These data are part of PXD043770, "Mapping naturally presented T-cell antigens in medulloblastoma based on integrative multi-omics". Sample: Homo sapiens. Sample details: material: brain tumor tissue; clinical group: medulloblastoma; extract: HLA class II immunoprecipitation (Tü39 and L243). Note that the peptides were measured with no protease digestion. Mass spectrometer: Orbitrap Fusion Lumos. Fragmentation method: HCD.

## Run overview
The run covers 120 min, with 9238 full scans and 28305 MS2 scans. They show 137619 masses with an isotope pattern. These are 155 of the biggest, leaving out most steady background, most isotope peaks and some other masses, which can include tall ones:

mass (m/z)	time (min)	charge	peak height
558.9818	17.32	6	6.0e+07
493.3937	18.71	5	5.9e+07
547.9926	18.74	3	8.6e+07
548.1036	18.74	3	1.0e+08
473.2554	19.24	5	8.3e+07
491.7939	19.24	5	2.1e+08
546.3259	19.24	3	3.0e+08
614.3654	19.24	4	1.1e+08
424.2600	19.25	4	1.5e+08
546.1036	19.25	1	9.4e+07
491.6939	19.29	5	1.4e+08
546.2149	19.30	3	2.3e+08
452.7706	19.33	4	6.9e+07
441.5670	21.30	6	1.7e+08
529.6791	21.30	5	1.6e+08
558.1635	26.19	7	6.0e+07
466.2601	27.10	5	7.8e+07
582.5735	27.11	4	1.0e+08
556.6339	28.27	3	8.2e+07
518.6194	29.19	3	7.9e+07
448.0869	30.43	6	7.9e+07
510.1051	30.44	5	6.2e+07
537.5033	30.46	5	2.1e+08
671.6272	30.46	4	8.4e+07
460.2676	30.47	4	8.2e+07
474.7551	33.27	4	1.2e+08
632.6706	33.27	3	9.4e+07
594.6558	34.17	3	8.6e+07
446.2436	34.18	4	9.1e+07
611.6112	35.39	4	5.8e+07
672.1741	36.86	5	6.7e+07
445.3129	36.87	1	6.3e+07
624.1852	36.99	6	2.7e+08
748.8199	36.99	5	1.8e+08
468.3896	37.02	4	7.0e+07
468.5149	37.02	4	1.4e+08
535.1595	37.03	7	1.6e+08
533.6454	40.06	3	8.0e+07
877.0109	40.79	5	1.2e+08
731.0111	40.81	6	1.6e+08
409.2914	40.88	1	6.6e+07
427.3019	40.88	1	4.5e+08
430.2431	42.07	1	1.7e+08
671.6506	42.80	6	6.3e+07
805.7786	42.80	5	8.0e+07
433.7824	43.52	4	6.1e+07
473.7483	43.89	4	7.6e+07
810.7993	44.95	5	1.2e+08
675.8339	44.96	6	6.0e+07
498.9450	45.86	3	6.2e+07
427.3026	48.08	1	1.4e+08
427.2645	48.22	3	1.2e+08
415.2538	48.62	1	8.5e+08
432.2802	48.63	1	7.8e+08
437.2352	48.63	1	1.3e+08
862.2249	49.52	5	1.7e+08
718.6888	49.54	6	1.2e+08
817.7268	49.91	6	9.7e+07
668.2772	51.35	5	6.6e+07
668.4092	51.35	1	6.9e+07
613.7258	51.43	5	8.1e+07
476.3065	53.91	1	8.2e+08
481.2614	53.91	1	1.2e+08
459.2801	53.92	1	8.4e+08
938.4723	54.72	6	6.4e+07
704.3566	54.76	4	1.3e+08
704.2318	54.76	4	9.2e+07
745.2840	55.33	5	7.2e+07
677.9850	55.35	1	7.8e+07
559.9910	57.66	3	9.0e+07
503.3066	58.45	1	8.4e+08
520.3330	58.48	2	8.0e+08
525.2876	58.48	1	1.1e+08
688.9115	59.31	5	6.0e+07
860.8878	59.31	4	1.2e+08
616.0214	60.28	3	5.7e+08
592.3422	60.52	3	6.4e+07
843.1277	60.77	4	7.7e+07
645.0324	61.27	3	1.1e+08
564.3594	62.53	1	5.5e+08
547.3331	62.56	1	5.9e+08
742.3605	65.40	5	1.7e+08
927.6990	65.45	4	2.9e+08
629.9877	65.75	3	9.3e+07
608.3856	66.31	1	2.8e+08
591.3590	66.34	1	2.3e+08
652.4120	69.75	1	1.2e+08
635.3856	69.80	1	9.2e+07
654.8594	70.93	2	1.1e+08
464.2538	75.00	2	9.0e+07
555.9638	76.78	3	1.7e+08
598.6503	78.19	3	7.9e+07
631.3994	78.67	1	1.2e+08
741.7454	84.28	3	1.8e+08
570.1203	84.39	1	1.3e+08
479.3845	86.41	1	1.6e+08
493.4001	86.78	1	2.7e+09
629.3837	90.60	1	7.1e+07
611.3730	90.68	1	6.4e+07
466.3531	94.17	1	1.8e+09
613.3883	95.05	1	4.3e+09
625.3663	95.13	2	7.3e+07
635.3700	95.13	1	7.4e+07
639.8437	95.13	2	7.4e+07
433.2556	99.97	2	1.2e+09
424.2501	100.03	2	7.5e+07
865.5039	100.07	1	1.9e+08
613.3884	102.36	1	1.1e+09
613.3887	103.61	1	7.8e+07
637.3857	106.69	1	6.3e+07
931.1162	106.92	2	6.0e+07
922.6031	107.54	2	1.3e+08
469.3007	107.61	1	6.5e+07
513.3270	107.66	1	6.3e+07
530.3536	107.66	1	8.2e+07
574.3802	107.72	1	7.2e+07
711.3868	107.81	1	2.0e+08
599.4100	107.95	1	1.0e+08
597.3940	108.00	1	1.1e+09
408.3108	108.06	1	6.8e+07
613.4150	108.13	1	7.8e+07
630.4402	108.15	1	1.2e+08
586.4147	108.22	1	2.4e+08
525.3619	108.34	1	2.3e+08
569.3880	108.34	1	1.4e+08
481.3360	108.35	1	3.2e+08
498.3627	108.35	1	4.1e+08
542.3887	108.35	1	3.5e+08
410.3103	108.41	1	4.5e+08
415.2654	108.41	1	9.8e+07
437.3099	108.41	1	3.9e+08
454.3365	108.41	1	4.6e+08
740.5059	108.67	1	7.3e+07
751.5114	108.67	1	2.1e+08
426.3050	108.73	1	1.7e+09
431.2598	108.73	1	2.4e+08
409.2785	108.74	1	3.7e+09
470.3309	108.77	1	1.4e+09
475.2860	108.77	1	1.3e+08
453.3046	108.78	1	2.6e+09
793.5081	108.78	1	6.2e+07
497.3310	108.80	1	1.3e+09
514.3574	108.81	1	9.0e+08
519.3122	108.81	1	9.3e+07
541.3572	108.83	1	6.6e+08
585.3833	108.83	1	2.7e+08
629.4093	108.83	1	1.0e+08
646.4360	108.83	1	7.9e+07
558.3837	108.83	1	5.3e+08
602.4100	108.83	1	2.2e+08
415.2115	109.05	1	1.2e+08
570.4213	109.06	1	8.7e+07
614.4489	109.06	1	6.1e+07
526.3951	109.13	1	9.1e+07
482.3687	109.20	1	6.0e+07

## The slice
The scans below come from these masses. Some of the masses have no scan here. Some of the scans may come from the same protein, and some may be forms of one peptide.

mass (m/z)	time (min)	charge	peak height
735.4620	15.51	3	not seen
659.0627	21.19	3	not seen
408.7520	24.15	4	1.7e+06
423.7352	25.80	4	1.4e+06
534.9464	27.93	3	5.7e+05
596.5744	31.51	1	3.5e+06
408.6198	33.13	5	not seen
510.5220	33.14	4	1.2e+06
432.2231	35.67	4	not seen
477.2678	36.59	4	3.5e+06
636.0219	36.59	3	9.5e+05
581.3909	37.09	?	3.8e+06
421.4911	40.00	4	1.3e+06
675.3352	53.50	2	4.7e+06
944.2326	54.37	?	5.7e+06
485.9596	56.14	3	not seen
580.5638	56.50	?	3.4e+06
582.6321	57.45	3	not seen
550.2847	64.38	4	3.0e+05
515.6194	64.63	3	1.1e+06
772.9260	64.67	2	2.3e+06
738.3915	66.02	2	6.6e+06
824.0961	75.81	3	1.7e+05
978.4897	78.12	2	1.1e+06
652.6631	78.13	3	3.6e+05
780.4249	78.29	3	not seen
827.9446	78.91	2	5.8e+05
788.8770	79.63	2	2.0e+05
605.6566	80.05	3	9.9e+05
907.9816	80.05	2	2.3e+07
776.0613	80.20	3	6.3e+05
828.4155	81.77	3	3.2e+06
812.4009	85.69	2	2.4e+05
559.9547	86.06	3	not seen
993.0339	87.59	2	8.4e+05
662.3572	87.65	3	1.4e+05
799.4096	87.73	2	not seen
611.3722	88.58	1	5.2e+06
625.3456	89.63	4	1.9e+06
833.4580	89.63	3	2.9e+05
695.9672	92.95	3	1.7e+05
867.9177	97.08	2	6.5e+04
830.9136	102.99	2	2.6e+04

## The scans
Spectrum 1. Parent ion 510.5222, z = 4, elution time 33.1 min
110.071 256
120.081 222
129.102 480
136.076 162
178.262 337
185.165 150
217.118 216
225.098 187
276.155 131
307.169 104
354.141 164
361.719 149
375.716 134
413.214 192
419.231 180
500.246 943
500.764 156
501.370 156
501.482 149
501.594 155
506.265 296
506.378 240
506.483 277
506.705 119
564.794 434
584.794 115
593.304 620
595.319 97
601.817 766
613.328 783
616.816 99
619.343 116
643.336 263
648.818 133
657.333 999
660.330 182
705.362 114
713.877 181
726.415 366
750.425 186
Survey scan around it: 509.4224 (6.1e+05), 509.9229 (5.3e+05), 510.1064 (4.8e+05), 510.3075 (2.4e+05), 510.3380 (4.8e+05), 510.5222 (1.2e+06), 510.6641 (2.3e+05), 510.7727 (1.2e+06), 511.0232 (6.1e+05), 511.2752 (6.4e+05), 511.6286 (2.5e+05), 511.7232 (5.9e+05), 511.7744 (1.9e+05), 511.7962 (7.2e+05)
Candidate: LERTIHSYQGQIISHEK (prob. 0.99)
Protein: Melanoma inhibitory activity protein 2 (MIA2, Q96PC5)
Explained peaks:
imm. H: 110.071
y1-H2O: 129.102
imm. Y: 136.076
int HS: 225.098
y2: 276.155
y5(2+): 307.169
int SHE: 354.141
b6(2+): 375.716
y3: 413.214
b7(2+): 419.231
y4: 500.246
b8(2+): 500.764
p-NH3(4+): 506.265
b9(2+): 564.794
b10-NH3(2+): 584.794
b10(2+): 593.304
y5-H2O: 595.319
y10(2+): 601.817
y5: 613.328
b11-NH3(2+): 648.818
b11(2+): 657.333
b12-NH3(2+): 705.362
b12(2+): 713.877
y6: 726.415
b6: 750.425

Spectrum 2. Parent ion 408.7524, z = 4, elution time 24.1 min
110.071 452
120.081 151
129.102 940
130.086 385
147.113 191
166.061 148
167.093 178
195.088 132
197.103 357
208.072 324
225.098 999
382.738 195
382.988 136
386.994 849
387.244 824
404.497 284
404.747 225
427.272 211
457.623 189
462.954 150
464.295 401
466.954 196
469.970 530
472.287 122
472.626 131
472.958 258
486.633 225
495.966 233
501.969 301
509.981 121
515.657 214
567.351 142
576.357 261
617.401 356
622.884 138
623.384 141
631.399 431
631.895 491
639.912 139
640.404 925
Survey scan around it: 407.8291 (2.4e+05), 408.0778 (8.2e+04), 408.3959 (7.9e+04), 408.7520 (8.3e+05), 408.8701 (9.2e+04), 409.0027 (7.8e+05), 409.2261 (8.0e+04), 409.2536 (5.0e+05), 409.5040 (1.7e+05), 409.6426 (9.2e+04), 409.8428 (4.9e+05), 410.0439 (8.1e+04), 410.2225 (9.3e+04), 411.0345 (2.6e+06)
Candidate: SHKTFRIKRFLAK (prob. 0.90)
Protein: Large ribosomal subunit protein eL39 (RPL39, P62891)
Explained peaks:
imm. H: 110.071
imm. F: 120.081
y1-H2O: 129.102
y1-NH3: 130.086
y1: 147.113
a2: 197.103
b2: 225.098
y12(4+): 386.994
y12(4+)+i: 387.244
p-NH3(4+): 404.497
p-NH3(4+)+i: 404.747
y10(3+): 427.272
y11(3+): 469.970
b11(3+): 472.287
b11(3+)+i: 472.626
b12(3+): 495.966
y12(3+): 515.657
y10-H2O(2+): 631.399
y10-NH3(2+): 631.895
y10(2+): 640.404

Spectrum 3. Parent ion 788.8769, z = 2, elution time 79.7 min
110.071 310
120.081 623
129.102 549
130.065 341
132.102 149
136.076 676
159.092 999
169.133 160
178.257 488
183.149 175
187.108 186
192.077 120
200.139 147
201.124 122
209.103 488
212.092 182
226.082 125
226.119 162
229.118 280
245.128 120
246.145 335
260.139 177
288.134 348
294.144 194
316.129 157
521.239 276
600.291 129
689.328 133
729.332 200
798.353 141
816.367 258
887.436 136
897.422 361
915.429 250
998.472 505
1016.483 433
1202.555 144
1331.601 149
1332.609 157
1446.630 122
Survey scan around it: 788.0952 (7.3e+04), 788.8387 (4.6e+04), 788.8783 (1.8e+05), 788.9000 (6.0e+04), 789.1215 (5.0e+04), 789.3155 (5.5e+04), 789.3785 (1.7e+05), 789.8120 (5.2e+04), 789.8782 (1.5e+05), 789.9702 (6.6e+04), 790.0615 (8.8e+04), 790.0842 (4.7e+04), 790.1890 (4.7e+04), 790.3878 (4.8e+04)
Candidate: AHPFFESVTWENL (prob. 0.99)
Protein: 3-phosphoinositide-dependent protein kinase 1 (PDPK1, O15530) (or a close relative)
Explained peaks:
imm. H: 110.071
imm. F: 120.081
y1: 132.102
imm. W: 159.092
int SV: 187.108
int VT: 201.124
b2: 209.103
y2-NH3: 229.118
int PF: 245.128
y2: 246.145
int TW-CO: 260.139
int TW: 288.134
int WE: 316.129
int PFFE: 521.239
b5: 600.291
b6: 729.332
b7-H2O: 798.353
b7: 816.367
a8: 887.436
b8-H2O: 897.422
b8: 915.429
b9-H2O: 998.472
b9: 1016.483
b10: 1202.555
b11: 1331.601
b11+i: 1332.609

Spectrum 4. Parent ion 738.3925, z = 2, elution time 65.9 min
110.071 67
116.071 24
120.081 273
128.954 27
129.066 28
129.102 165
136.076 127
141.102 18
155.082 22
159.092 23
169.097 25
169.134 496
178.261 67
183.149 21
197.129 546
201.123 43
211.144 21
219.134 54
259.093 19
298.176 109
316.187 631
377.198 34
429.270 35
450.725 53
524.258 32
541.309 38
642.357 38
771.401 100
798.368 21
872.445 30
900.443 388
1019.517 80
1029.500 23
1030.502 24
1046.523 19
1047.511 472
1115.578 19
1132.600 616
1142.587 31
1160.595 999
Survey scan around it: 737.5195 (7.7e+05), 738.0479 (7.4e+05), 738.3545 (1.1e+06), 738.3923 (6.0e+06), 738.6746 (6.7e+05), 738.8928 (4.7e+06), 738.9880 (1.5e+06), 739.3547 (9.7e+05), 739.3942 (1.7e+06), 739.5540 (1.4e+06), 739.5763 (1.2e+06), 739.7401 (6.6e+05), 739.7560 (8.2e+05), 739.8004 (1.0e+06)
Candidate: RAELATEEFLPVT (prob. 0.99)
Protein: 26S proteasome non-ATPase regulatory subunit 2 (PSMD2, Q13200)
Explained peaks:
imm. F: 120.081
int PV-CO: 169.134
int LP-CO: 183.149
int PV: 197.129
y2-H2O: 201.123
int LP: 211.144
y2: 219.134
int EE: 259.093
y3-H2O: 298.176
y3: 316.187
b7-H2O(2+): 377.198
y4: 429.270
b8(2+): 450.725
b9(2+): 524.258
b5: 541.309
b6: 642.357
b7: 771.401
a8: 872.445
b8: 900.443
a9: 1019.517
b9-H2O: 1029.500
b9-H2O+i: 1030.502
b9: 1047.511
a10: 1132.600
b10-H2O: 1142.587
b10: 1160.595

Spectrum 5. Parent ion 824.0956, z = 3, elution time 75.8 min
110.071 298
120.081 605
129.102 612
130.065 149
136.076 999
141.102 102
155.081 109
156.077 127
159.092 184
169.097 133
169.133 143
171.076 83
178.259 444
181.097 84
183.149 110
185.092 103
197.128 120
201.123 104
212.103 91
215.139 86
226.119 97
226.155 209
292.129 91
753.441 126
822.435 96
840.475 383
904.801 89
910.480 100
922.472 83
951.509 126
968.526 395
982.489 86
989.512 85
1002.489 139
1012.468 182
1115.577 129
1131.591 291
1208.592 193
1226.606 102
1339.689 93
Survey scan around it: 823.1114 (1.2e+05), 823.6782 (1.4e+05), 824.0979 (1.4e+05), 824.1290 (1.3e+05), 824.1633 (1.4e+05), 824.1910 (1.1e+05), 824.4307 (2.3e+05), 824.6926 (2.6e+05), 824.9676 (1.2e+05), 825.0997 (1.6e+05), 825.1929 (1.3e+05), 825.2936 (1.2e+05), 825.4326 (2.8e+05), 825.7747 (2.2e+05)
Candidate: [-17.0265]-QLPKFQDGDLTLYQSNTILRH (prob. 0.90)
Protein: Glutathione S-transferase P (GSTP1, P09211)
Explained peaks:
imm. H: 110.071
imm. F: 120.081
imm. Y: 136.076
y1: 156.077
a2: 197.128
int LT: 215.139
int PK: 226.155
int YQ: 292.129
y6: 753.441
y7: 840.475
y8-NH3: 951.509
y8: 968.526
y17-NH3(2+): 1002.489
b9: 1012.468
y9: 1131.591
b11-H2O: 1208.592
b11: 1226.606
b12: 1339.689

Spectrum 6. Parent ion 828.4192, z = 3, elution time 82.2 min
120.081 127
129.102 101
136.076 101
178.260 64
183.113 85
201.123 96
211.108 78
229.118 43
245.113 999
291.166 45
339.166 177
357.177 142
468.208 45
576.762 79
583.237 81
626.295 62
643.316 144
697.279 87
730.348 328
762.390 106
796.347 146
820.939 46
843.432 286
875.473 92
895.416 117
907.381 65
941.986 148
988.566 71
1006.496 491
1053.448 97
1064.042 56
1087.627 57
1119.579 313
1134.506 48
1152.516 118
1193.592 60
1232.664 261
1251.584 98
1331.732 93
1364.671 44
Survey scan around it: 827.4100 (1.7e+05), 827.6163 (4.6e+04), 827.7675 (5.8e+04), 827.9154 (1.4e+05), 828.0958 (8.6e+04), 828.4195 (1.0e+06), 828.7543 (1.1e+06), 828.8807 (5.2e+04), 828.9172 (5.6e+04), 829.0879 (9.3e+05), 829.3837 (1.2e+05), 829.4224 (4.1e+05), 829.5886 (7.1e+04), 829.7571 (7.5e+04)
Candidate: EVQPSGPEDNVVIIYLSRAGNPE (prob. 0.99)
Protein: Immunoglobulin superfamily containing leucine-rich repeat protein (ISLR, O14498)
Explained peaks:
imm. Y: 136.076
a2: 201.123
b2-H2O: 211.108
b2: 229.118
y2: 245.113
b3-H2O: 339.166
b3: 357.177
int PSGPE: 468.208
int PSGPED: 583.237
y6-NH3: 626.295
y6: 643.316
y7: 730.348
y8: 843.432
y9: 1006.496
b10: 1053.448
y20(2+): 1064.042
y10: 1119.579
b11-H2O: 1134.506
b11: 1152.516
y11: 1232.664
b12: 1251.584
y12: 1331.732
b13: 1364.671

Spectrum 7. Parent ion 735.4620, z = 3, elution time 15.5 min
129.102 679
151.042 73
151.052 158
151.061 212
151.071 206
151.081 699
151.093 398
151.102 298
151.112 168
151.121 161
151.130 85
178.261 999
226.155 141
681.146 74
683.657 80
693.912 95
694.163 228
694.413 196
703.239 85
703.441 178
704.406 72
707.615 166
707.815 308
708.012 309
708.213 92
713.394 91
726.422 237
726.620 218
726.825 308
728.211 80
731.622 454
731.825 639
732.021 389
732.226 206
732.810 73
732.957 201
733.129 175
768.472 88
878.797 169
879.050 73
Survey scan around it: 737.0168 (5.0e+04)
Candidate: unidentified

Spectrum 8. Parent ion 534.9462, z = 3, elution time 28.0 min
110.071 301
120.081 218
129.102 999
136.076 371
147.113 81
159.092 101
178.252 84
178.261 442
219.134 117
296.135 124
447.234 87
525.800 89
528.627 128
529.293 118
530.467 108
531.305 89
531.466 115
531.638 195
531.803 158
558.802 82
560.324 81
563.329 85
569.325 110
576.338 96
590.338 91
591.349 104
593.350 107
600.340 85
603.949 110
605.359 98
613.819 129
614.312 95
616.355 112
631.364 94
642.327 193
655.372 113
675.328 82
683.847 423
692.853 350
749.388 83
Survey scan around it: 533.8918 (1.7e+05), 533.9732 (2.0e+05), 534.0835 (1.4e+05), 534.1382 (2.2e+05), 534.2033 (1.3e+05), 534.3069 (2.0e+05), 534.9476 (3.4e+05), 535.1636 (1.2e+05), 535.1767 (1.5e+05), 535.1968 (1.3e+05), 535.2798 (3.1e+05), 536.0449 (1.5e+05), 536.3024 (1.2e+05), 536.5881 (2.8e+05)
Candidate: SAHKGFKGVDAQGTLS (prob. 0.90)
Protein: Myelin basic protein (MBP, P02686)
Explained peaks:
imm. H: 110.071
imm. F: 120.081
y2: 219.134
b3: 296.135
b12(2+): 613.819
b13(2+): 642.327
b14-H2O(2+): 683.847
b14(2+): 692.853
b15(2+): 749.388

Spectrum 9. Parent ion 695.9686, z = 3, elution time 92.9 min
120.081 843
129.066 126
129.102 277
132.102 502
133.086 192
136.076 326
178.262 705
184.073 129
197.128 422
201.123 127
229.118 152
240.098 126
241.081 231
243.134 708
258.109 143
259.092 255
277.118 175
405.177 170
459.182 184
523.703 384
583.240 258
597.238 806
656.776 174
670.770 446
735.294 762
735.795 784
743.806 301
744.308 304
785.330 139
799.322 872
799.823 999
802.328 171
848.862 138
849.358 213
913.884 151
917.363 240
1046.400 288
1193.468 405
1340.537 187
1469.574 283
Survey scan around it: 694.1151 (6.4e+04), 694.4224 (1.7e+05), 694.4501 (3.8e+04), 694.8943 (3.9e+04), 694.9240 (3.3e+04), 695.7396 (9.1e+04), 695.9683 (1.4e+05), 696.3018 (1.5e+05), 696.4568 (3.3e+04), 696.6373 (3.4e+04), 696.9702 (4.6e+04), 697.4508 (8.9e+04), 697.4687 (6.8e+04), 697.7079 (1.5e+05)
Candidate: DRDHFMDEFFEQVEEI (prob. 0.99)
Protein: Syntaxin-1B (STX1B, P61266)
Explained peaks:
imm. F: 120.081
y1: 132.102
int VE-CO: 201.123
int VE: 229.118
int EQ-H2O: 240.098
int EE-H2O: 241.081
y2-H2O: 243.134
int EQ: 258.109
int EE: 259.092
int EF: 277.118
int FEQ: 405.177
b7(2+): 459.182
b8(2+): 523.703
b9(2+): 597.238
b10(2+): 670.770
b11(2+): 735.294
b11(2+)+i: 735.795
b12(2+): 799.322
b12(2+)+i: 799.823
b6: 802.328
b13(2+): 848.862
b13(2+)+i: 849.358
b7: 917.363
b8: 1046.400
b9: 1193.468
b10: 1340.537
b11: 1469.574

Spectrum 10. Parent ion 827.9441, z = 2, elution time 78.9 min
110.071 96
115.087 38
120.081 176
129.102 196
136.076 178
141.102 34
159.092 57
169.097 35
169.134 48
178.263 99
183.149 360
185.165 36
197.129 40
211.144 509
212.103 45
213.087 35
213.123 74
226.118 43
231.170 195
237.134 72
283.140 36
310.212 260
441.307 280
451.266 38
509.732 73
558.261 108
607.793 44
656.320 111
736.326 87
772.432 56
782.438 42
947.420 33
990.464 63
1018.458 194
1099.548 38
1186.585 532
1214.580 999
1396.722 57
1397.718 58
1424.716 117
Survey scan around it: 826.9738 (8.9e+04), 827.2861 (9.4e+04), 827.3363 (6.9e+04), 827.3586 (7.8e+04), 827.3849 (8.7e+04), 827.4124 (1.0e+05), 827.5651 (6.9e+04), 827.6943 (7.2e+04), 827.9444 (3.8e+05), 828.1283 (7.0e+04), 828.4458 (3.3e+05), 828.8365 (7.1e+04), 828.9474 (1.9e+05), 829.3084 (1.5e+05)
Candidate: DSTEFRPNAPVPLVI (prob. 0.99)
Protein: CTP synthase 2 (CTPS2, Q9NRF8)
Explained peaks:
imm. F: 120.081
int AP-CO: 141.102
int AP: 169.097
int PV-CO: 169.134
int PL-CO: 183.149
int PV: 197.129
int PL: 211.144
int PN: 212.103
y2: 231.170
int PNA: 283.140
int VPL: 310.212
y4: 441.307
b9(2+): 509.732
b10(2+): 558.261
b11(2+): 607.793
b12(2+): 656.320
b6: 736.326
b8: 947.420
a9: 990.464
b9: 1018.458
a11: 1186.585
b11: 1214.580
a13: 1396.722
a13+i: 1397.718
b13: 1424.716

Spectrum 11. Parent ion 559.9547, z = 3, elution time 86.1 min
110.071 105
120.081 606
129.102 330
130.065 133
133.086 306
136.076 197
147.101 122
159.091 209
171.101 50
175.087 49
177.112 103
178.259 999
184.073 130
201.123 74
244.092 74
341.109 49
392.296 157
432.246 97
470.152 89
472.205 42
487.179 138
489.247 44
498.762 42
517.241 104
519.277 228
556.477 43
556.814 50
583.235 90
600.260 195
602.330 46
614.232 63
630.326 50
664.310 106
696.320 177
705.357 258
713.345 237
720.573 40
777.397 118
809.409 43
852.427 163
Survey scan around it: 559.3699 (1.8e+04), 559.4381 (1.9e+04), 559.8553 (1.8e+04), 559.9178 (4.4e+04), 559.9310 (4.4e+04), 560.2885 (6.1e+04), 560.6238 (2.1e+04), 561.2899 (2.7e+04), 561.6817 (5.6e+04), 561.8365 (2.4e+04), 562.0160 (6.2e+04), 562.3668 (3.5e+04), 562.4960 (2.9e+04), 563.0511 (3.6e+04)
Candidate: QDNEILIFWSKDIG (prob. 0.99)
Protein: C-reactive protein (CRP, P02741)
Explained peaks:
imm. F: 120.081
imm. W: 159.091
b2: 244.092
b3-NH3: 341.109
y4: 432.246
b4-NH3: 470.152
int DNEI: 472.205
b4: 487.179
int WSKD: 517.241
y5: 519.277
b5-NH3: 583.235
b5: 600.260
b6-NH3: 696.320
y6: 705.357
b6: 713.345
b7-NH3: 809.409
y7: 852.427

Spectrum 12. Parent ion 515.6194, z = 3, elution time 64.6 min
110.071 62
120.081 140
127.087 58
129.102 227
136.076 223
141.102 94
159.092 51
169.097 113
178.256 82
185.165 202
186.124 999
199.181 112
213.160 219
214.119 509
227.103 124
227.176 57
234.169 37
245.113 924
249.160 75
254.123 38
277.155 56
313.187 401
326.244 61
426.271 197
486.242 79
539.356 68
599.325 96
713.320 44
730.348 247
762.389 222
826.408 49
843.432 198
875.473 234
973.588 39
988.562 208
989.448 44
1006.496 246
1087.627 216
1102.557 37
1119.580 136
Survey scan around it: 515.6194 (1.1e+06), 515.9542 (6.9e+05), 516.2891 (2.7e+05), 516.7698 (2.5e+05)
Relative to scan 6, the neutral mass is about 938.40 Da lighter. Shared peaks include scan 6's y2, y7, y8, y9 and y10. Moved by the same mass: that scan's b11 to 214.119 (b2 here), b12 to 313.187 (b3 here), b13 to 426.271 (b4 here).
Candidate: NVVIIYLSRAGNPE (prob. 0.99)
Protein: Immunoglobulin superfamily containing leucine-rich repeat protein (ISLR, O14498)
Explained peaks:
imm. Y: 136.076
int VI-CO: 185.165
a2: 186.124
int II-CO: 199.181
int VI: 213.160
b2: 214.119
y2-H2O: 227.103
int II: 227.176
y2: 245.113
int IY-CO: 249.160
int IY: 277.155
b3: 313.187
int VII: 326.244
b4: 426.271
b5: 539.356
y7-NH3: 713.320
y7: 730.348
y8-NH3: 826.408
y8: 843.432
y9: 1006.496
y10-NH3: 1102.557
y10: 1119.580

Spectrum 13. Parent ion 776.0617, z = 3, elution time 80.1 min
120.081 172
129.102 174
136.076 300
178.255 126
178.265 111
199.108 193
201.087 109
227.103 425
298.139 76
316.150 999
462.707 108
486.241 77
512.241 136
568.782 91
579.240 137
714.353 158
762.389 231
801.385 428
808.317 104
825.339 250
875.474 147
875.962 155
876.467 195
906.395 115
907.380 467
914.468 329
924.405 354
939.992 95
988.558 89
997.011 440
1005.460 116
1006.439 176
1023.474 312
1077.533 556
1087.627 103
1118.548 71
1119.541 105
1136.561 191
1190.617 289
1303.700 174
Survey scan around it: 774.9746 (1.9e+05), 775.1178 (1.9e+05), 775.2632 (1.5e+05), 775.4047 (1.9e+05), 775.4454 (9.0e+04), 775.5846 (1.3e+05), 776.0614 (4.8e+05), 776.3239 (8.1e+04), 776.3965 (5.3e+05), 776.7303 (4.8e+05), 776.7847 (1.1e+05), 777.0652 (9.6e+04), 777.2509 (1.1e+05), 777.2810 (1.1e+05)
Candidate: QPSGPEDNVVIIYLSRAGNPEA (prob. 0.90)
Protein: Immunoglobulin superfamily containing leucine-rich repeat protein (ISLR, O14498)
Explained peaks:
imm. Y: 136.076
int PE-CO: 199.108
y2-H2O: 201.087
int PE: 227.103
y3-H2O: 298.139
y3: 316.150
b6-NH3: 579.240
y7: 714.353
y8: 801.385
b8-NH3: 808.317
b8: 825.339
b16-H2O(2+): 875.962
b16-H2O(2+)+i: 876.467
b9-H2O: 906.395
b9-NH3: 907.380
y9: 914.468
b9: 924.405
b18-H2O(2+): 939.992
b19-H2O(2+): 997.011
b10-H2O: 1005.460
b10-NH3: 1006.439
b10: 1023.474
y10: 1077.533
b11-H2O: 1118.548
b11-NH3: 1119.541
b11: 1136.561
y11: 1190.617
y12: 1303.700

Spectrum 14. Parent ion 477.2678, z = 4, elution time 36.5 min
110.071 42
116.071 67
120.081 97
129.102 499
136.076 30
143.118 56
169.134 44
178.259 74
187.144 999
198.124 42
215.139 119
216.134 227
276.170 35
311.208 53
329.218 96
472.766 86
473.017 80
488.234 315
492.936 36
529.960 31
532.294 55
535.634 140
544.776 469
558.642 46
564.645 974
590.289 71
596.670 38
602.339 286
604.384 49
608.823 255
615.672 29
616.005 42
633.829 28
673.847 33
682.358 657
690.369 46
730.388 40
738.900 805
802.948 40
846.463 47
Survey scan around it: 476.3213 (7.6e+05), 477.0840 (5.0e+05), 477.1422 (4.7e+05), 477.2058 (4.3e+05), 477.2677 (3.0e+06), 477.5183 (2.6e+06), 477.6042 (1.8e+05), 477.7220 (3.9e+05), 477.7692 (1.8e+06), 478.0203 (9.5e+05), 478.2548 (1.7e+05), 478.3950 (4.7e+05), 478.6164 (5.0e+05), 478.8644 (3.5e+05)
Candidate: TLSKIFKLGGRDSRSGSP (prob. 0.99)
Protein: Myelin basic protein (MBP, P02686)
Explained peaks:
y1: 116.071
imm. F: 120.081
a2: 187.144
int SK-H2O: 198.124
b2: 215.139
int SK: 216.134
int FK: 276.170
b8(3+): 311.208
int LSK: 329.218
p-H2O(4+): 472.766
p-NH3(4+): 473.017
y10(2+): 488.234
y14(3+): 492.936
y15(3+): 535.634
y11(2+): 544.776
y16(3+): 564.645
y6: 590.289
y17(3+): 602.339
y12(2+): 608.823
y13-NH3(2+): 673.847
y13(2+): 682.358
y14-NH3(2+): 730.388
y14(2+): 738.900
y15(2+): 802.948
y16(2+): 846.463

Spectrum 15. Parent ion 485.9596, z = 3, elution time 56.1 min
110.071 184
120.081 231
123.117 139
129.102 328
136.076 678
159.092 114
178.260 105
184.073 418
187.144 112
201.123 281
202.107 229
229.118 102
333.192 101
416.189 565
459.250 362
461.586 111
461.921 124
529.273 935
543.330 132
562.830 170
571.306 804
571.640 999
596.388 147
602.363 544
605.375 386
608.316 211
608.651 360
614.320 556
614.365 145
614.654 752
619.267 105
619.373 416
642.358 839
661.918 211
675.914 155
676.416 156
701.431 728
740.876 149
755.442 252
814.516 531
Candidate: RGSDIIIVGRGIIS (prob. 0.99)
Protein: Uridine 5'-monophosphate synthase (UMPS, P11172)
Explained peaks:
y2-H2O: 201.123
b4: 416.189
b5: 529.273
b11(2+): 562.830
y6: 602.363
a6: 614.365
b12(2+): 619.373
b6: 642.358
b13(2+): 675.914
b13(2+)+i: 676.416
y7: 701.431
b7: 755.442
y8: 814.516

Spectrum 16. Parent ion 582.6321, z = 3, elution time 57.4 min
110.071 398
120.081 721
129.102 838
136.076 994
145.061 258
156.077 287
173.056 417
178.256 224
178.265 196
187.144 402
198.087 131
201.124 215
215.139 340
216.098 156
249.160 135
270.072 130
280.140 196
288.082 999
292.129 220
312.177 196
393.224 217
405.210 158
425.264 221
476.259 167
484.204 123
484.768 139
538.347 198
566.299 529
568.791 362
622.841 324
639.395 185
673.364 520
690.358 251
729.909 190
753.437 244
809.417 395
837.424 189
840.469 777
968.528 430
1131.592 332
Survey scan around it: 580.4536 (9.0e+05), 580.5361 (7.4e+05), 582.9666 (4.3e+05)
Relative to scan 5, this peptide measures about 724.39 Da lighter. Shared peaks include scan 5's y1, y6, y7, y8 and y9. Shifted by that mass: scan 5's b9 to 288.082 (b3 here).
Candidate: DGDLTLYQSNTILRH (prob. 0.99)
Protein: Glutathione S-transferase P (GSTP1, P09211)
Explained peaks:
imm. H: 110.071
imm. Y: 136.076
a2: 145.061
y1: 156.077
b2: 173.056
int LT-CO: 187.144
int QS-H2O: 198.087
int LT: 215.139
int QS: 216.098
b3-H2O: 270.072
b3: 288.082
int YQ: 292.129
y2: 312.177
y3: 425.264
y8-NH3(2+): 476.259
b5-H2O: 484.204
y8(2+): 484.768
y4: 538.347
y9(2+): 566.299
y10(2+): 622.841
y5: 639.395
y11(2+): 673.364
y12(2+): 729.909
y6: 753.437
y7: 840.469
y8: 968.528
y9: 1131.592

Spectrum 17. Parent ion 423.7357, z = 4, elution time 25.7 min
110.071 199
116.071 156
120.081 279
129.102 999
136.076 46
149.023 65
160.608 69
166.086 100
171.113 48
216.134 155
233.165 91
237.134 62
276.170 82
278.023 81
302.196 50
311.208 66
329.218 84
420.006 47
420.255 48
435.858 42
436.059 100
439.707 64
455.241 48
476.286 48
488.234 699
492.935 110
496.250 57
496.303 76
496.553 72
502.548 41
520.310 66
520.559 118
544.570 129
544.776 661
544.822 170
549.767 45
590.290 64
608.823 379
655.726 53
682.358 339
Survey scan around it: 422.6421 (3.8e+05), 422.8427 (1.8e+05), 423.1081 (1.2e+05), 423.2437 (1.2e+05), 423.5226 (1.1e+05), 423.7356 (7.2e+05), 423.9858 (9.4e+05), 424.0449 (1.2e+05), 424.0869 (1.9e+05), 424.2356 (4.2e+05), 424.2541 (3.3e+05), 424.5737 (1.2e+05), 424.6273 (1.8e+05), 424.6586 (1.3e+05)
Compared with scan 14, the neutral mass is about 214.13 Da lighter. Recurring here: that scan's y1, y6, y10(2+), y11(2+), y12(2+), y13(2+) and y14(3+).
Candidate: SKIFKLGGRDSRSGSP (prob. 0.90)
Protein: Myelin basic protein (MBP, P02686)
Explained peaks:
y1: 116.071
imm. F: 120.081
int LG: 171.113
b2: 216.134
int FK: 276.170
b3-H2O: 311.208
b3: 329.218
y13(3+): 455.241
b4: 476.286
y10(2+): 488.234
y14(3+): 492.935
y11(2+): 544.776
y6: 590.290
y12(2+): 608.823
y13(2+): 682.358

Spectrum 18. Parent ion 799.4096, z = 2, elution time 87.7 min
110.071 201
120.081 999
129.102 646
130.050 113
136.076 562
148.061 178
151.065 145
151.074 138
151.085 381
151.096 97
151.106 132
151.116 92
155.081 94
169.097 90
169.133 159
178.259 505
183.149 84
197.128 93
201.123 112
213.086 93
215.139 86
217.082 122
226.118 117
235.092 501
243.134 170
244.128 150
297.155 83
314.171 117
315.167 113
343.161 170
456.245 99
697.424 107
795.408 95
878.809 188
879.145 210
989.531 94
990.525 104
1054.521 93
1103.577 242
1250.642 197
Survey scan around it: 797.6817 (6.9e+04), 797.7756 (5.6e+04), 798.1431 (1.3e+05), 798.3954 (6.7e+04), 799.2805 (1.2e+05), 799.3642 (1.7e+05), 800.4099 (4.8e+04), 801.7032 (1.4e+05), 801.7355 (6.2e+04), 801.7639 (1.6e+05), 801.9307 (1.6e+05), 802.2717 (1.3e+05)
Candidate: GDGLIKLYENFISE (prob. 0.99)
Protein: 26S proteasome non-ATPase regulatory subunit 13 (PSMD13, Q9UNM6)
Explained peaks:
imm. F: 120.081
y1-H2O: 130.050
imm. Y: 136.076
y1: 148.061
int IS: 201.123
y2-H2O: 217.082
y2: 235.092
a4: 315.167
b4: 343.161
b5: 456.245
b7: 697.424
b9: 989.531
b9+i: 990.525
b10: 1103.577
b11: 1250.642

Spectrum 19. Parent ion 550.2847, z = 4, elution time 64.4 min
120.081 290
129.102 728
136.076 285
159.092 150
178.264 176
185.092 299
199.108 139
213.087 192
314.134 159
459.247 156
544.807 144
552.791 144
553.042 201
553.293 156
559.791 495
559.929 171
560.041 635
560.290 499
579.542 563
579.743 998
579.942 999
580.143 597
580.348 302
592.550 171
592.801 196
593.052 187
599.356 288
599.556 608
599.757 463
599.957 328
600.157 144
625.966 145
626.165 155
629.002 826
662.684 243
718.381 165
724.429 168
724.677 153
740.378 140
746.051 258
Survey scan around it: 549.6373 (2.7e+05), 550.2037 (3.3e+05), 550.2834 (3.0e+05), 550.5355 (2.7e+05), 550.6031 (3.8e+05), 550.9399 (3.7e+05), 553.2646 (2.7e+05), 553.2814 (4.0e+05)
Candidate: DPTPEQWKQIASVMKHRF (prob. 0.90)
Protein: Aspartate aminotransferase, cytoplasmic (GOT1, P17174)
Explained peaks:
imm. F: 120.081
imm. W: 159.092
a2: 185.092
b2: 213.087
b3: 314.134
y3: 459.247
y9(2+): 544.807
y15(3+): 629.002
y16(3+): 662.684
y5: 718.381

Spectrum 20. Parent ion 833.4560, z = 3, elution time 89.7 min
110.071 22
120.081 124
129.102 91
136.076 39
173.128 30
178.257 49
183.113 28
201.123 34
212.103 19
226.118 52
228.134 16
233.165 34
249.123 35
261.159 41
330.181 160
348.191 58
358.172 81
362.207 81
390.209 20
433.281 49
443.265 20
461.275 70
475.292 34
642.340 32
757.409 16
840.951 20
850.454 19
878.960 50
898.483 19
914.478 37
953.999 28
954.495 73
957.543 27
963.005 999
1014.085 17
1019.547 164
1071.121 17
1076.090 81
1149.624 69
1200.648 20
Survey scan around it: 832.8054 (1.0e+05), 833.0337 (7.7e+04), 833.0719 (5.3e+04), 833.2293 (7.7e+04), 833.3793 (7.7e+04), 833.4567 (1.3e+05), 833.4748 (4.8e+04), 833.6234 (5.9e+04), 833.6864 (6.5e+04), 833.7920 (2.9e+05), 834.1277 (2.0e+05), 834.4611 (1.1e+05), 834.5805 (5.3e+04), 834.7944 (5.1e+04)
Candidate: VTFLLPAGWILSHLETYRRPE (prob. 0.90)
Protein: Cytochrome c oxidase subunit 8A, mitochondrial (COX8A, P10176)
Explained peaks:
imm. H: 110.071
imm. F: 120.081
imm. Y: 136.076
a2: 173.128
b2-H2O: 183.113
b2: 201.123
int PAG: 226.118
int FL-CO: 233.165
int TF: 249.123
int FL: 261.159
b3-H2O: 330.181
b3: 348.191
int TFL: 362.207
a4: 433.281
b4-H2O: 443.265
b4: 461.275
int TFLL: 475.292
y12(2+): 757.409
y13(2+): 850.454
y14(2+): 878.960
y15(2+): 914.478
y16-H2O(2+): 953.999
y16-NH3(2+): 954.495
y16(2+): 963.005
y17(2+): 1019.547
y18(2+): 1076.090
y19(2+): 1149.624

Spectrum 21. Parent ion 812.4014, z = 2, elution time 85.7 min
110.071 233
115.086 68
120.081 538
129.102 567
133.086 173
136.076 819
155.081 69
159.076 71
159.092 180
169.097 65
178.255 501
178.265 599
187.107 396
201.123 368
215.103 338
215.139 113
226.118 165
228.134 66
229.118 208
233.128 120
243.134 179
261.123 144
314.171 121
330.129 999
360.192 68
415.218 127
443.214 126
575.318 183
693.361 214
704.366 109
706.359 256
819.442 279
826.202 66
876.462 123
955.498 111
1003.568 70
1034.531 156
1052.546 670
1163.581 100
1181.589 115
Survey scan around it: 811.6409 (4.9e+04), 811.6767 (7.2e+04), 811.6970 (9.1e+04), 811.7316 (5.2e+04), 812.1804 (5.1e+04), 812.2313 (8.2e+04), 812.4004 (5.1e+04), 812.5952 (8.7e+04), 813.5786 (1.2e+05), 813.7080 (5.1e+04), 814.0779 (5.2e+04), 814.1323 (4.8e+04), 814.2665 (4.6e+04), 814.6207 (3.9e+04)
Candidate: DVDIEPYVSKMLGTG (prob. 0.90)
Protein: C-Jun-amino-terminal kinase-interacting protein 3 (MAPK8IP3, Q9UPT6) (or a close relative)
Explained peaks:
imm. Y: 136.076
y2-H2O: 159.076
a2: 187.107
int DI-CO: 201.123
b2: 215.103
int IE-CO: 215.139
int DI: 229.118
int PY-CO: 233.128
int IE: 243.134
int PY: 261.123
b3: 330.129
int PYV: 360.192
a4: 415.218
b4: 443.214
int PYVSK: 575.318
y7: 693.361
int PYVSKM: 706.359
y9: 955.498
y10-H2O: 1034.531
y10: 1052.546
y11-H2O: 1163.581
y11: 1181.589

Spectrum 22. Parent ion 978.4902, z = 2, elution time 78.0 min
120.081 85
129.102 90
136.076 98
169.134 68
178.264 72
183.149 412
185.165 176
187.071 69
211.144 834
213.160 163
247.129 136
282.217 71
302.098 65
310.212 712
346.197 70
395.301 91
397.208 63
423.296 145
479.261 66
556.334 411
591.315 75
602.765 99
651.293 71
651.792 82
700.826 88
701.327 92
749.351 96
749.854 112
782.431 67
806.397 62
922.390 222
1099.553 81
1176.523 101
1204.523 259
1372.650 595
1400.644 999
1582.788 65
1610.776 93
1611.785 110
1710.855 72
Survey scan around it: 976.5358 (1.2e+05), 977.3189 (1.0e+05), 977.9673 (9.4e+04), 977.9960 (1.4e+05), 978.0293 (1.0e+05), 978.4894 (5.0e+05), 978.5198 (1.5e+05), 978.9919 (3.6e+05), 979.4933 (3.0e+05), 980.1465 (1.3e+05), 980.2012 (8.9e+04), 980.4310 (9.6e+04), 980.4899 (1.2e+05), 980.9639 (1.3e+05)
Candidate: DADSTEFRPNAPVPLVID (prob. 0.99)
Protein: CTP synthase 2 (CTPS2, Q9NRF8)
Explained peaks:
imm. F: 120.081
b2: 187.071
y2: 247.129
b3: 302.098
int VPL: 310.212
y3: 346.197
int PLVI: 423.296
int PNAPV: 479.261
y5: 556.334
b11(2+): 602.765
b12(2+): 651.293
b12(2+)+i: 651.792
b13(2+): 700.826
b13(2+)+i: 701.327
b14(2+): 749.351
b14(2+)+i: 749.854
b8: 922.390
a11: 1176.523
b11: 1204.523
a13: 1372.650
b13: 1400.644
a15: 1582.788
b15: 1610.776
b15+i: 1611.785

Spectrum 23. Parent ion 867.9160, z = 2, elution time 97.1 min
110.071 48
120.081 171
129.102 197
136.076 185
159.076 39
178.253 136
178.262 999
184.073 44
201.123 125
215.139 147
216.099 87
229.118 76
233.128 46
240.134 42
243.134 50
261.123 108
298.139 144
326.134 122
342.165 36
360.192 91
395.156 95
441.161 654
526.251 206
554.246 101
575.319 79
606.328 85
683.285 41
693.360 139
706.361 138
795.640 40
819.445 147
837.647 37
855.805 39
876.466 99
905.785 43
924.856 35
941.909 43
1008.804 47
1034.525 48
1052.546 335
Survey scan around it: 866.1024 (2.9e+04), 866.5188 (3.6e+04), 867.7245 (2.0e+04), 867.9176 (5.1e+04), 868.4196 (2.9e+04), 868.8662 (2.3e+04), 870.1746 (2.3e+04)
Compared with scan 21, the neutral mass is about 111.03 Da heavier. Recurring here: scan 21's y7 and y10. Moved by the same mass: that scan's b2 to 326.134 (b3 here), b3 to 441.161 (b4 here), b4 to 554.246 (b5 here).
Candidate: [-17.0265]-QDVDIEPYVSKMLGTG (prob. 0.90)
Protein: C-Jun-amino-terminal kinase-interacting protein 3 (MAPK8IP3, Q9UPT6) (or a close relative)
Explained peaks:
imm. Y: 136.076
y2-H2O: 159.076
y3-H2O: 216.099
a3: 298.139
b3: 326.134
int PYV: 360.192
b4: 441.161
a5: 526.251
b5: 554.246
int PYVSK: 575.319
y6: 606.328
b6: 683.285
y7: 693.360
int PYVSKM: 706.361
y10-H2O: 1034.525
y10: 1052.546

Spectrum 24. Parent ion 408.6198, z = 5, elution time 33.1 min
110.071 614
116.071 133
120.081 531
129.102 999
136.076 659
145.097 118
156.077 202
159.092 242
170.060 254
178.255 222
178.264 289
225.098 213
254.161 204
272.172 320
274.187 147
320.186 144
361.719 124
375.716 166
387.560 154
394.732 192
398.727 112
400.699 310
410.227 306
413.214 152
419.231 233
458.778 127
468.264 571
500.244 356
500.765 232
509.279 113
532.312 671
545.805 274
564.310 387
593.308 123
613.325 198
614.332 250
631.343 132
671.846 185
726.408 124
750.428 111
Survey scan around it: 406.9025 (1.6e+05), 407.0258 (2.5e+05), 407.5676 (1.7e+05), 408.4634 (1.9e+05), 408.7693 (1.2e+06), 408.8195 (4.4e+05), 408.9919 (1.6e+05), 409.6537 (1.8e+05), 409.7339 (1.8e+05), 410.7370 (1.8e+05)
Same neutral mass as scan 1, at another charge and at about the same time. Recurring here: scan 1's b6(2+), b7(2+), b8(2+), b10(2+), y3, y4, y5 and y6.
Candidate: LERTIHSYQGQIISHEK (prob. 0.99)
Protein: Melanoma inhibitory activity protein 2 (MIA2, Q96PC5)
Explained peaks:
imm. H: 110.071
y1-H2O: 129.102
imm. Y: 136.076
b6(2+): 375.716
b7-H2O(2+): 410.227
y3: 413.214
b7(2+): 419.231
y4: 500.244
b8(2+): 500.765
b10(2+): 593.308
y5: 613.325
y6: 726.408
b6: 750.428

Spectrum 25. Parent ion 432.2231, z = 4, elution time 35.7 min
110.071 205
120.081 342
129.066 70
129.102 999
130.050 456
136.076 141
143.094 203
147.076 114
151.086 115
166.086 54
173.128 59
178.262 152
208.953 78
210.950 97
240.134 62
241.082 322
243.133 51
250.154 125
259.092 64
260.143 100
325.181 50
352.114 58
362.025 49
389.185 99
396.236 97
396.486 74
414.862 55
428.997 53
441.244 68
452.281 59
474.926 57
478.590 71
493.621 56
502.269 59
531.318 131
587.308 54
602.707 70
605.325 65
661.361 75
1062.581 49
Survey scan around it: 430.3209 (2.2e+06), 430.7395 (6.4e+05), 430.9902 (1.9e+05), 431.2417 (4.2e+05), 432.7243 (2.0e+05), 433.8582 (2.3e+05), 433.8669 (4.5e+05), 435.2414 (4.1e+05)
Candidate: MKELKAYKSELEEQ (prob. 0.90)
Protein: Apolipoprotein E (APOE, P02649)
Explained peaks:
y1-H2O: 129.066
y1-NH3: 130.050
imm. Y: 136.076
y1: 147.076
y2-NH3: 259.092
b2: 260.143
b3: 389.185
b11(3+): 441.244
b4: 502.269
b11(2+): 661.361

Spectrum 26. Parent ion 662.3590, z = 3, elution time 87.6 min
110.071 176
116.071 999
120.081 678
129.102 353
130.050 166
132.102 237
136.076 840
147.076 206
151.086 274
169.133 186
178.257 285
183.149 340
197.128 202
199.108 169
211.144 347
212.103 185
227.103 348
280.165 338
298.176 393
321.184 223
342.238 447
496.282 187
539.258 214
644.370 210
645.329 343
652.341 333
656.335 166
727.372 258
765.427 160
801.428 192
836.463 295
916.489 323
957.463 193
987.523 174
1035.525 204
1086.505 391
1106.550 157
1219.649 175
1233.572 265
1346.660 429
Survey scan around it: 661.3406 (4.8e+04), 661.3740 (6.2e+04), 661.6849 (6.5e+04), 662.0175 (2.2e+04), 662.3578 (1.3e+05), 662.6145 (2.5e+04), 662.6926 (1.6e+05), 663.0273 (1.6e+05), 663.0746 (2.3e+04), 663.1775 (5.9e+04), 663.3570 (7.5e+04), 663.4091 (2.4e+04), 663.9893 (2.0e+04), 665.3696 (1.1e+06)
Candidate: GERAELATEEFLPVTPIL (prob. 0.90)
Protein: 26S proteasome non-ATPase regulatory subunit 2 (PSMD2, Q13200)
Explained peaks:
imm. F: 120.081
y1: 132.102
int PVT-H2O: 280.165
int PVT: 298.176
y3: 342.238
b6: 656.335
b7: 727.372
b9: 957.463
b10: 1086.505
b11: 1233.572
b12: 1346.660

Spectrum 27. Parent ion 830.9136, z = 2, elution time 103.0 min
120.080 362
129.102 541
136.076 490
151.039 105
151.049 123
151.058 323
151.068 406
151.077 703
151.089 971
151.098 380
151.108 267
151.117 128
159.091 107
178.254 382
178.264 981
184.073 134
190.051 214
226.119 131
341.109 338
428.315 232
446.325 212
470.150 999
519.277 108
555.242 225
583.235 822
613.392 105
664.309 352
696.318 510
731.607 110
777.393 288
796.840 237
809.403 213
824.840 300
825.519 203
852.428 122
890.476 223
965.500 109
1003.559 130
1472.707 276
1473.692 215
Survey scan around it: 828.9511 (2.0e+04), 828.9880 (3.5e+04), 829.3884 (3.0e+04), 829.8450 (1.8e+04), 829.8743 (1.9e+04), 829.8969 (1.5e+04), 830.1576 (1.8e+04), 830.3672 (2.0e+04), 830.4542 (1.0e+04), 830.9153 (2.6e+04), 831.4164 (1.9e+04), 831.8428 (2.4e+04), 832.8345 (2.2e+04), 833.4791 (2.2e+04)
Compared with scan 11, the neutral mass is about 17.03 Da lighter. Recurring here: scan 11's y5 and y7. Moved by the same mass: scan 11's b4 to 470.150, b5 to 583.235, b6 to 696.318.
Candidate: [-17.0265]-QDNEILIFWSKDIG (prob. 0.99)
Protein: C-reactive protein (CRP, P02741)
Explained peaks:
imm. F: 120.080
imm. W: 159.091
b3: 341.109
b4: 470.150
y5: 519.277
a5: 555.242
b5: 583.235
b6: 696.318
b7: 809.403
y7: 852.428
y8: 965.500
b12: 1472.707

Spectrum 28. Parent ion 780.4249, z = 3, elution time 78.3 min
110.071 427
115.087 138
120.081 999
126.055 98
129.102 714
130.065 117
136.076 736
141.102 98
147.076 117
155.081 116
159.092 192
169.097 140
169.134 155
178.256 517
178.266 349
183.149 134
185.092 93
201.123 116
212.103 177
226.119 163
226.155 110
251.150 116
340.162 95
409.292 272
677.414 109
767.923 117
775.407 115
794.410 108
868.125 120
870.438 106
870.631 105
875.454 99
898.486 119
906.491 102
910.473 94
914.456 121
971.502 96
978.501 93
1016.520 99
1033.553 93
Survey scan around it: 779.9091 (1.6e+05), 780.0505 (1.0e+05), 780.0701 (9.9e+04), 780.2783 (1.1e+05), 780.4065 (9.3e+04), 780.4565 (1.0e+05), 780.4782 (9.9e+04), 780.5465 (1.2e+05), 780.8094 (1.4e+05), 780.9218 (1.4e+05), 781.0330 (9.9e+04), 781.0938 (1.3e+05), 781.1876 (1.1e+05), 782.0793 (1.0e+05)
Candidate: none found

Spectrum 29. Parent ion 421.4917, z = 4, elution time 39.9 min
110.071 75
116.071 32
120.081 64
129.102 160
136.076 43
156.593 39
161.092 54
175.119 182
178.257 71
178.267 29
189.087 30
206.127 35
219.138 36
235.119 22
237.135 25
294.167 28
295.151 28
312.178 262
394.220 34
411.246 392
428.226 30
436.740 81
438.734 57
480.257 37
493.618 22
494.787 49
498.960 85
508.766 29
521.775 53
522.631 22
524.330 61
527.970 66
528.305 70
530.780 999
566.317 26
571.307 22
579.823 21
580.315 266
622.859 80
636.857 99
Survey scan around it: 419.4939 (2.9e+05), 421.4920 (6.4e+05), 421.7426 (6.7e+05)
Candidate: TSPIRRYADVIVHR (prob. 0.99)
Protein: Exosome complex exonuclease RRP44 (DIS3, Q9Y2L1)
Explained peaks:
imm. H: 110.071
imm. Y: 136.076
y2(2+): 156.593
a2: 161.092
y1: 175.119
b2: 189.087
y3(2+): 206.127
int VH: 237.135
y2-H2O: 294.167
y2-NH3: 295.151
y2: 312.178
y3-NH3: 394.220
y3: 411.246
y12(3+): 498.960
b9-H2O(2+): 521.775
y4: 524.330
y13(3+): 527.970
y13(3+)+i: 528.305
b9(2+): 530.780
b10-H2O(2+): 571.307
b10(2+): 580.315
b11(2+): 636.857

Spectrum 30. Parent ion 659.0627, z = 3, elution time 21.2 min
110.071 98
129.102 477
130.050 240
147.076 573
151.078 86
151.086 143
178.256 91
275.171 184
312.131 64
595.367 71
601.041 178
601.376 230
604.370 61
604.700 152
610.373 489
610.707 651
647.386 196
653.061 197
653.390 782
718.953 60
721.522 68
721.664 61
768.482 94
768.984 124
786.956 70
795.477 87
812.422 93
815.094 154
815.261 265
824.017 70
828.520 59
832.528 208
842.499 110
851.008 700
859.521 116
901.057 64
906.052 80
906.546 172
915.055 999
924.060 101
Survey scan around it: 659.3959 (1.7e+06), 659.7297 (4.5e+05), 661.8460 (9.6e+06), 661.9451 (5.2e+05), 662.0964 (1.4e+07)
Candidate: SSHKTFRIKRFLAKKQ (prob. 0.90)
Protein: Large ribosomal subunit protein eL39 (RPL39, P62891)
Explained peaks:
imm. H: 110.071
y1-NH3: 130.050
y1: 147.076
y2: 275.171
b3: 312.131
y14(3+): 601.041
y14(3+)+i: 601.376
p-H2O(3+): 653.061
p-NH3(3+): 653.390
y12(2+): 768.482
y12(2+)+i: 768.984
b13(2+): 786.956
y13-NH3(2+): 824.017
y13(2+): 832.528
b14-NH3(2+): 842.499
b14(2+): 851.008
y14(2+): 901.057
b15-H2O(2+): 906.052
b15-NH3(2+): 906.546
b15(2+): 915.055

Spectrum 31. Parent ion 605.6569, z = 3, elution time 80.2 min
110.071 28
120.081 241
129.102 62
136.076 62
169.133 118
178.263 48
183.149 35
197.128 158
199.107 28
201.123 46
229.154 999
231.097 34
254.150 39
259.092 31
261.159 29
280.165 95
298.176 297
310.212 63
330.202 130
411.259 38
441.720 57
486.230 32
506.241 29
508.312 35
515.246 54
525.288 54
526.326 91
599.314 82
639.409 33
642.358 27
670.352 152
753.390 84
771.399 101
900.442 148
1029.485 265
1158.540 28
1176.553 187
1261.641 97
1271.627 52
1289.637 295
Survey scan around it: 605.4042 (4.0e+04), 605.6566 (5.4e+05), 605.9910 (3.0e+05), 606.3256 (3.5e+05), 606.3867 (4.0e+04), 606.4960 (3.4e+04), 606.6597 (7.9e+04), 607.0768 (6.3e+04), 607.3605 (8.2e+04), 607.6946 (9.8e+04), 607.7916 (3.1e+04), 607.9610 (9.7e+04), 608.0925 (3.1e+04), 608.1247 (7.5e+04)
Candidate: ERAELATEEFLPVTPI (prob. 0.99)
Protein: 26S proteasome non-ATPase regulatory subunit 2 (PSMD2, Q13200)
Explained peaks:
imm. F: 120.081
int PV-CO: 169.133
int PV: 197.128
int TP: 199.107
int VT: 201.123
y2: 229.154
int TE: 231.097
int EE: 259.092
int FL: 261.159
int PVT-H2O: 280.165
int PVT: 298.176
int LPV: 310.212
y3: 330.202
y4-H2O: 411.259
b8-H2O(2+): 441.720
b4: 486.230
b9-H2O(2+): 506.241
y5-H2O: 508.312
b9(2+): 515.246
y5: 526.326
b5: 599.314
y6: 639.409
a6: 642.358
b6: 670.352
b7-H2O: 753.390
b7: 771.399
b8: 900.442
b9: 1029.485
b10-H2O: 1158.540
b10: 1176.553
a11: 1261.641
b11-H2O: 1271.627
b11: 1289.637

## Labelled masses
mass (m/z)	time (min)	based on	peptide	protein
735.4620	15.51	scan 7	no label	-
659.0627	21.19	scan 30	SSHKTFRIKRFLAKKQ	RPL39
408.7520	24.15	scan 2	SHKTFRIKRFLAK	RPL39
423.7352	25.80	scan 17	SKIFKLGGRDSRSGSP	MBP
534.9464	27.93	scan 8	SAHKGFKGVDAQGTLS	MBP
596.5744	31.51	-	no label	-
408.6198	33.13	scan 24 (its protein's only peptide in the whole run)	LERTIHSYQGQIISHEK	MIA2 (rests on one peptide)
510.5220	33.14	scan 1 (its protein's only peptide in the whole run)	LERTIHSYQGQIISHEK	MIA2 (rests on one peptide)
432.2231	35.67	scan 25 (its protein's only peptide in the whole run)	MKELKAYKSELEEQ	APOE (rests on one peptide)
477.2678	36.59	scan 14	TLSKIFKLGGRDSRSGSP	MBP
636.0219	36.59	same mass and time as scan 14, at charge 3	TLSKIFKLGGRDSRSGSP	MBP
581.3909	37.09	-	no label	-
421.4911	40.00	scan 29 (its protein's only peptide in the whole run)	TSPIRRYADVIVHR	DIS3 (rests on one peptide)
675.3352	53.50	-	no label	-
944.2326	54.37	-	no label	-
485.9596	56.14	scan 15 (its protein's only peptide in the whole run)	RGSDIIIVGRGIIS	UMPS (rests on one peptide)
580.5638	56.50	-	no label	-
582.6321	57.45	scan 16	DGDLTLYQSNTILRH	GSTP1
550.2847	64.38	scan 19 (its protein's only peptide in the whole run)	DPTPEQWKQIASVMKHRF	GOT1 (rests on one peptide)
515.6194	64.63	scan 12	NVVIIYLSRAGNPE	ISLR
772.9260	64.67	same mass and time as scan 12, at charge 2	NVVIIYLSRAGNPE	ISLR
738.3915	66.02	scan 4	RAELATEEFLPVT	PSMD2
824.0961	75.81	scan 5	[-17.0265]-QLPKFQDGDLTLYQSNTILRH	GSTP1
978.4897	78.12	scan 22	DADSTEFRPNAPVPLVID	CTPS2
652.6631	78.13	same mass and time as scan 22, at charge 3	DADSTEFRPNAPVPLVID	CTPS2
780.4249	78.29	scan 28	no label	-
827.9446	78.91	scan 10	DSTEFRPNAPVPLVI	CTPS2
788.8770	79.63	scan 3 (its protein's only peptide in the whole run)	AHPFFESVTWENL	PDPK1 (or a close relative) (rests on one peptide)
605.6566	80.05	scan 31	ERAELATEEFLPVTPI	PSMD2
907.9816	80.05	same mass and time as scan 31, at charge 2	ERAELATEEFLPVTPI	PSMD2
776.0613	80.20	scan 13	QPSGPEDNVVIIYLSRAGNPEA	ISLR
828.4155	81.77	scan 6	EVQPSGPEDNVVIIYLSRAGNPE	ISLR
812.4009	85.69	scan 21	DVDIEPYVSKMLGTG	MAPK8IP3 (or a close relative)
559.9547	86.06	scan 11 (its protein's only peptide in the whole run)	QDNEILIFWSKDIG	CRP (rests on one peptide)
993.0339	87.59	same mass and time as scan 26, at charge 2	GERAELATEEFLPVTPIL	PSMD2
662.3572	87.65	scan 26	GERAELATEEFLPVTPIL	PSMD2
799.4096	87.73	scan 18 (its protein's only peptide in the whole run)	GDGLIKLYENFISE	PSMD13 (rests on one peptide)
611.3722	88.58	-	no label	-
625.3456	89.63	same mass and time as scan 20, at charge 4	VTFLLPAGWILSHLETYRRPE	COX8A
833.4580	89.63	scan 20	VTFLLPAGWILSHLETYRRPE	COX8A
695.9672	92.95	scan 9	DRDHFMDEFFEQVEEI	STX1B
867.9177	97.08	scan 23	[-17.0265]-QDVDIEPYVSKMLGTG	MAPK8IP3 (or a close relative)
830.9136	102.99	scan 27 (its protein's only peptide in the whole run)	[-17.0265]-QDNEILIFWSKDIG	CRP (rests on one peptide)

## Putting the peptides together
- Scans 2 and 30: 2 peptides of Large ribosomal subunit protein eL39 (RPL39, P62891). These scans cover residues 2-17 of its 51 residues.
- Scans 4, 26 and 31: 3 peptides of 26S proteasome non-ATPase regulatory subunit 2 (PSMD2, Q13200). These scans cover residues 877-894 of its 908 residues.
- Scans 5 and 16: 2 peptides of Glutathione S-transferase P (GSTP1, P09211). These scans cover residues 52-72 of its 210 residues.
- Scans 6, 12 and 13: 3 peptides of Immunoglobulin superfamily containing leucine-rich repeat protein (ISLR, O14498). These scans cover residues 375-398 of its 428 residues.
- Scans 8, 14 and 17: 3 peptides of Myelin basic protein (MBP, P02686). These scans cover residues 270-300 of its 304 residues.
- Scans 10 and 22: 2 peptides of CTP synthase 2 (CTPS2, Q9NRF8). These scans cover residues 418-435 of its 586 residues.
- Scans 21 and 23: 2 peptides of C-Jun-amino-terminal kinase-interacting protein 3 (MAPK8IP3, Q9UPT6). These scans cover residues 1123-1138 of its 1336 residues. Each could also come from a close relative.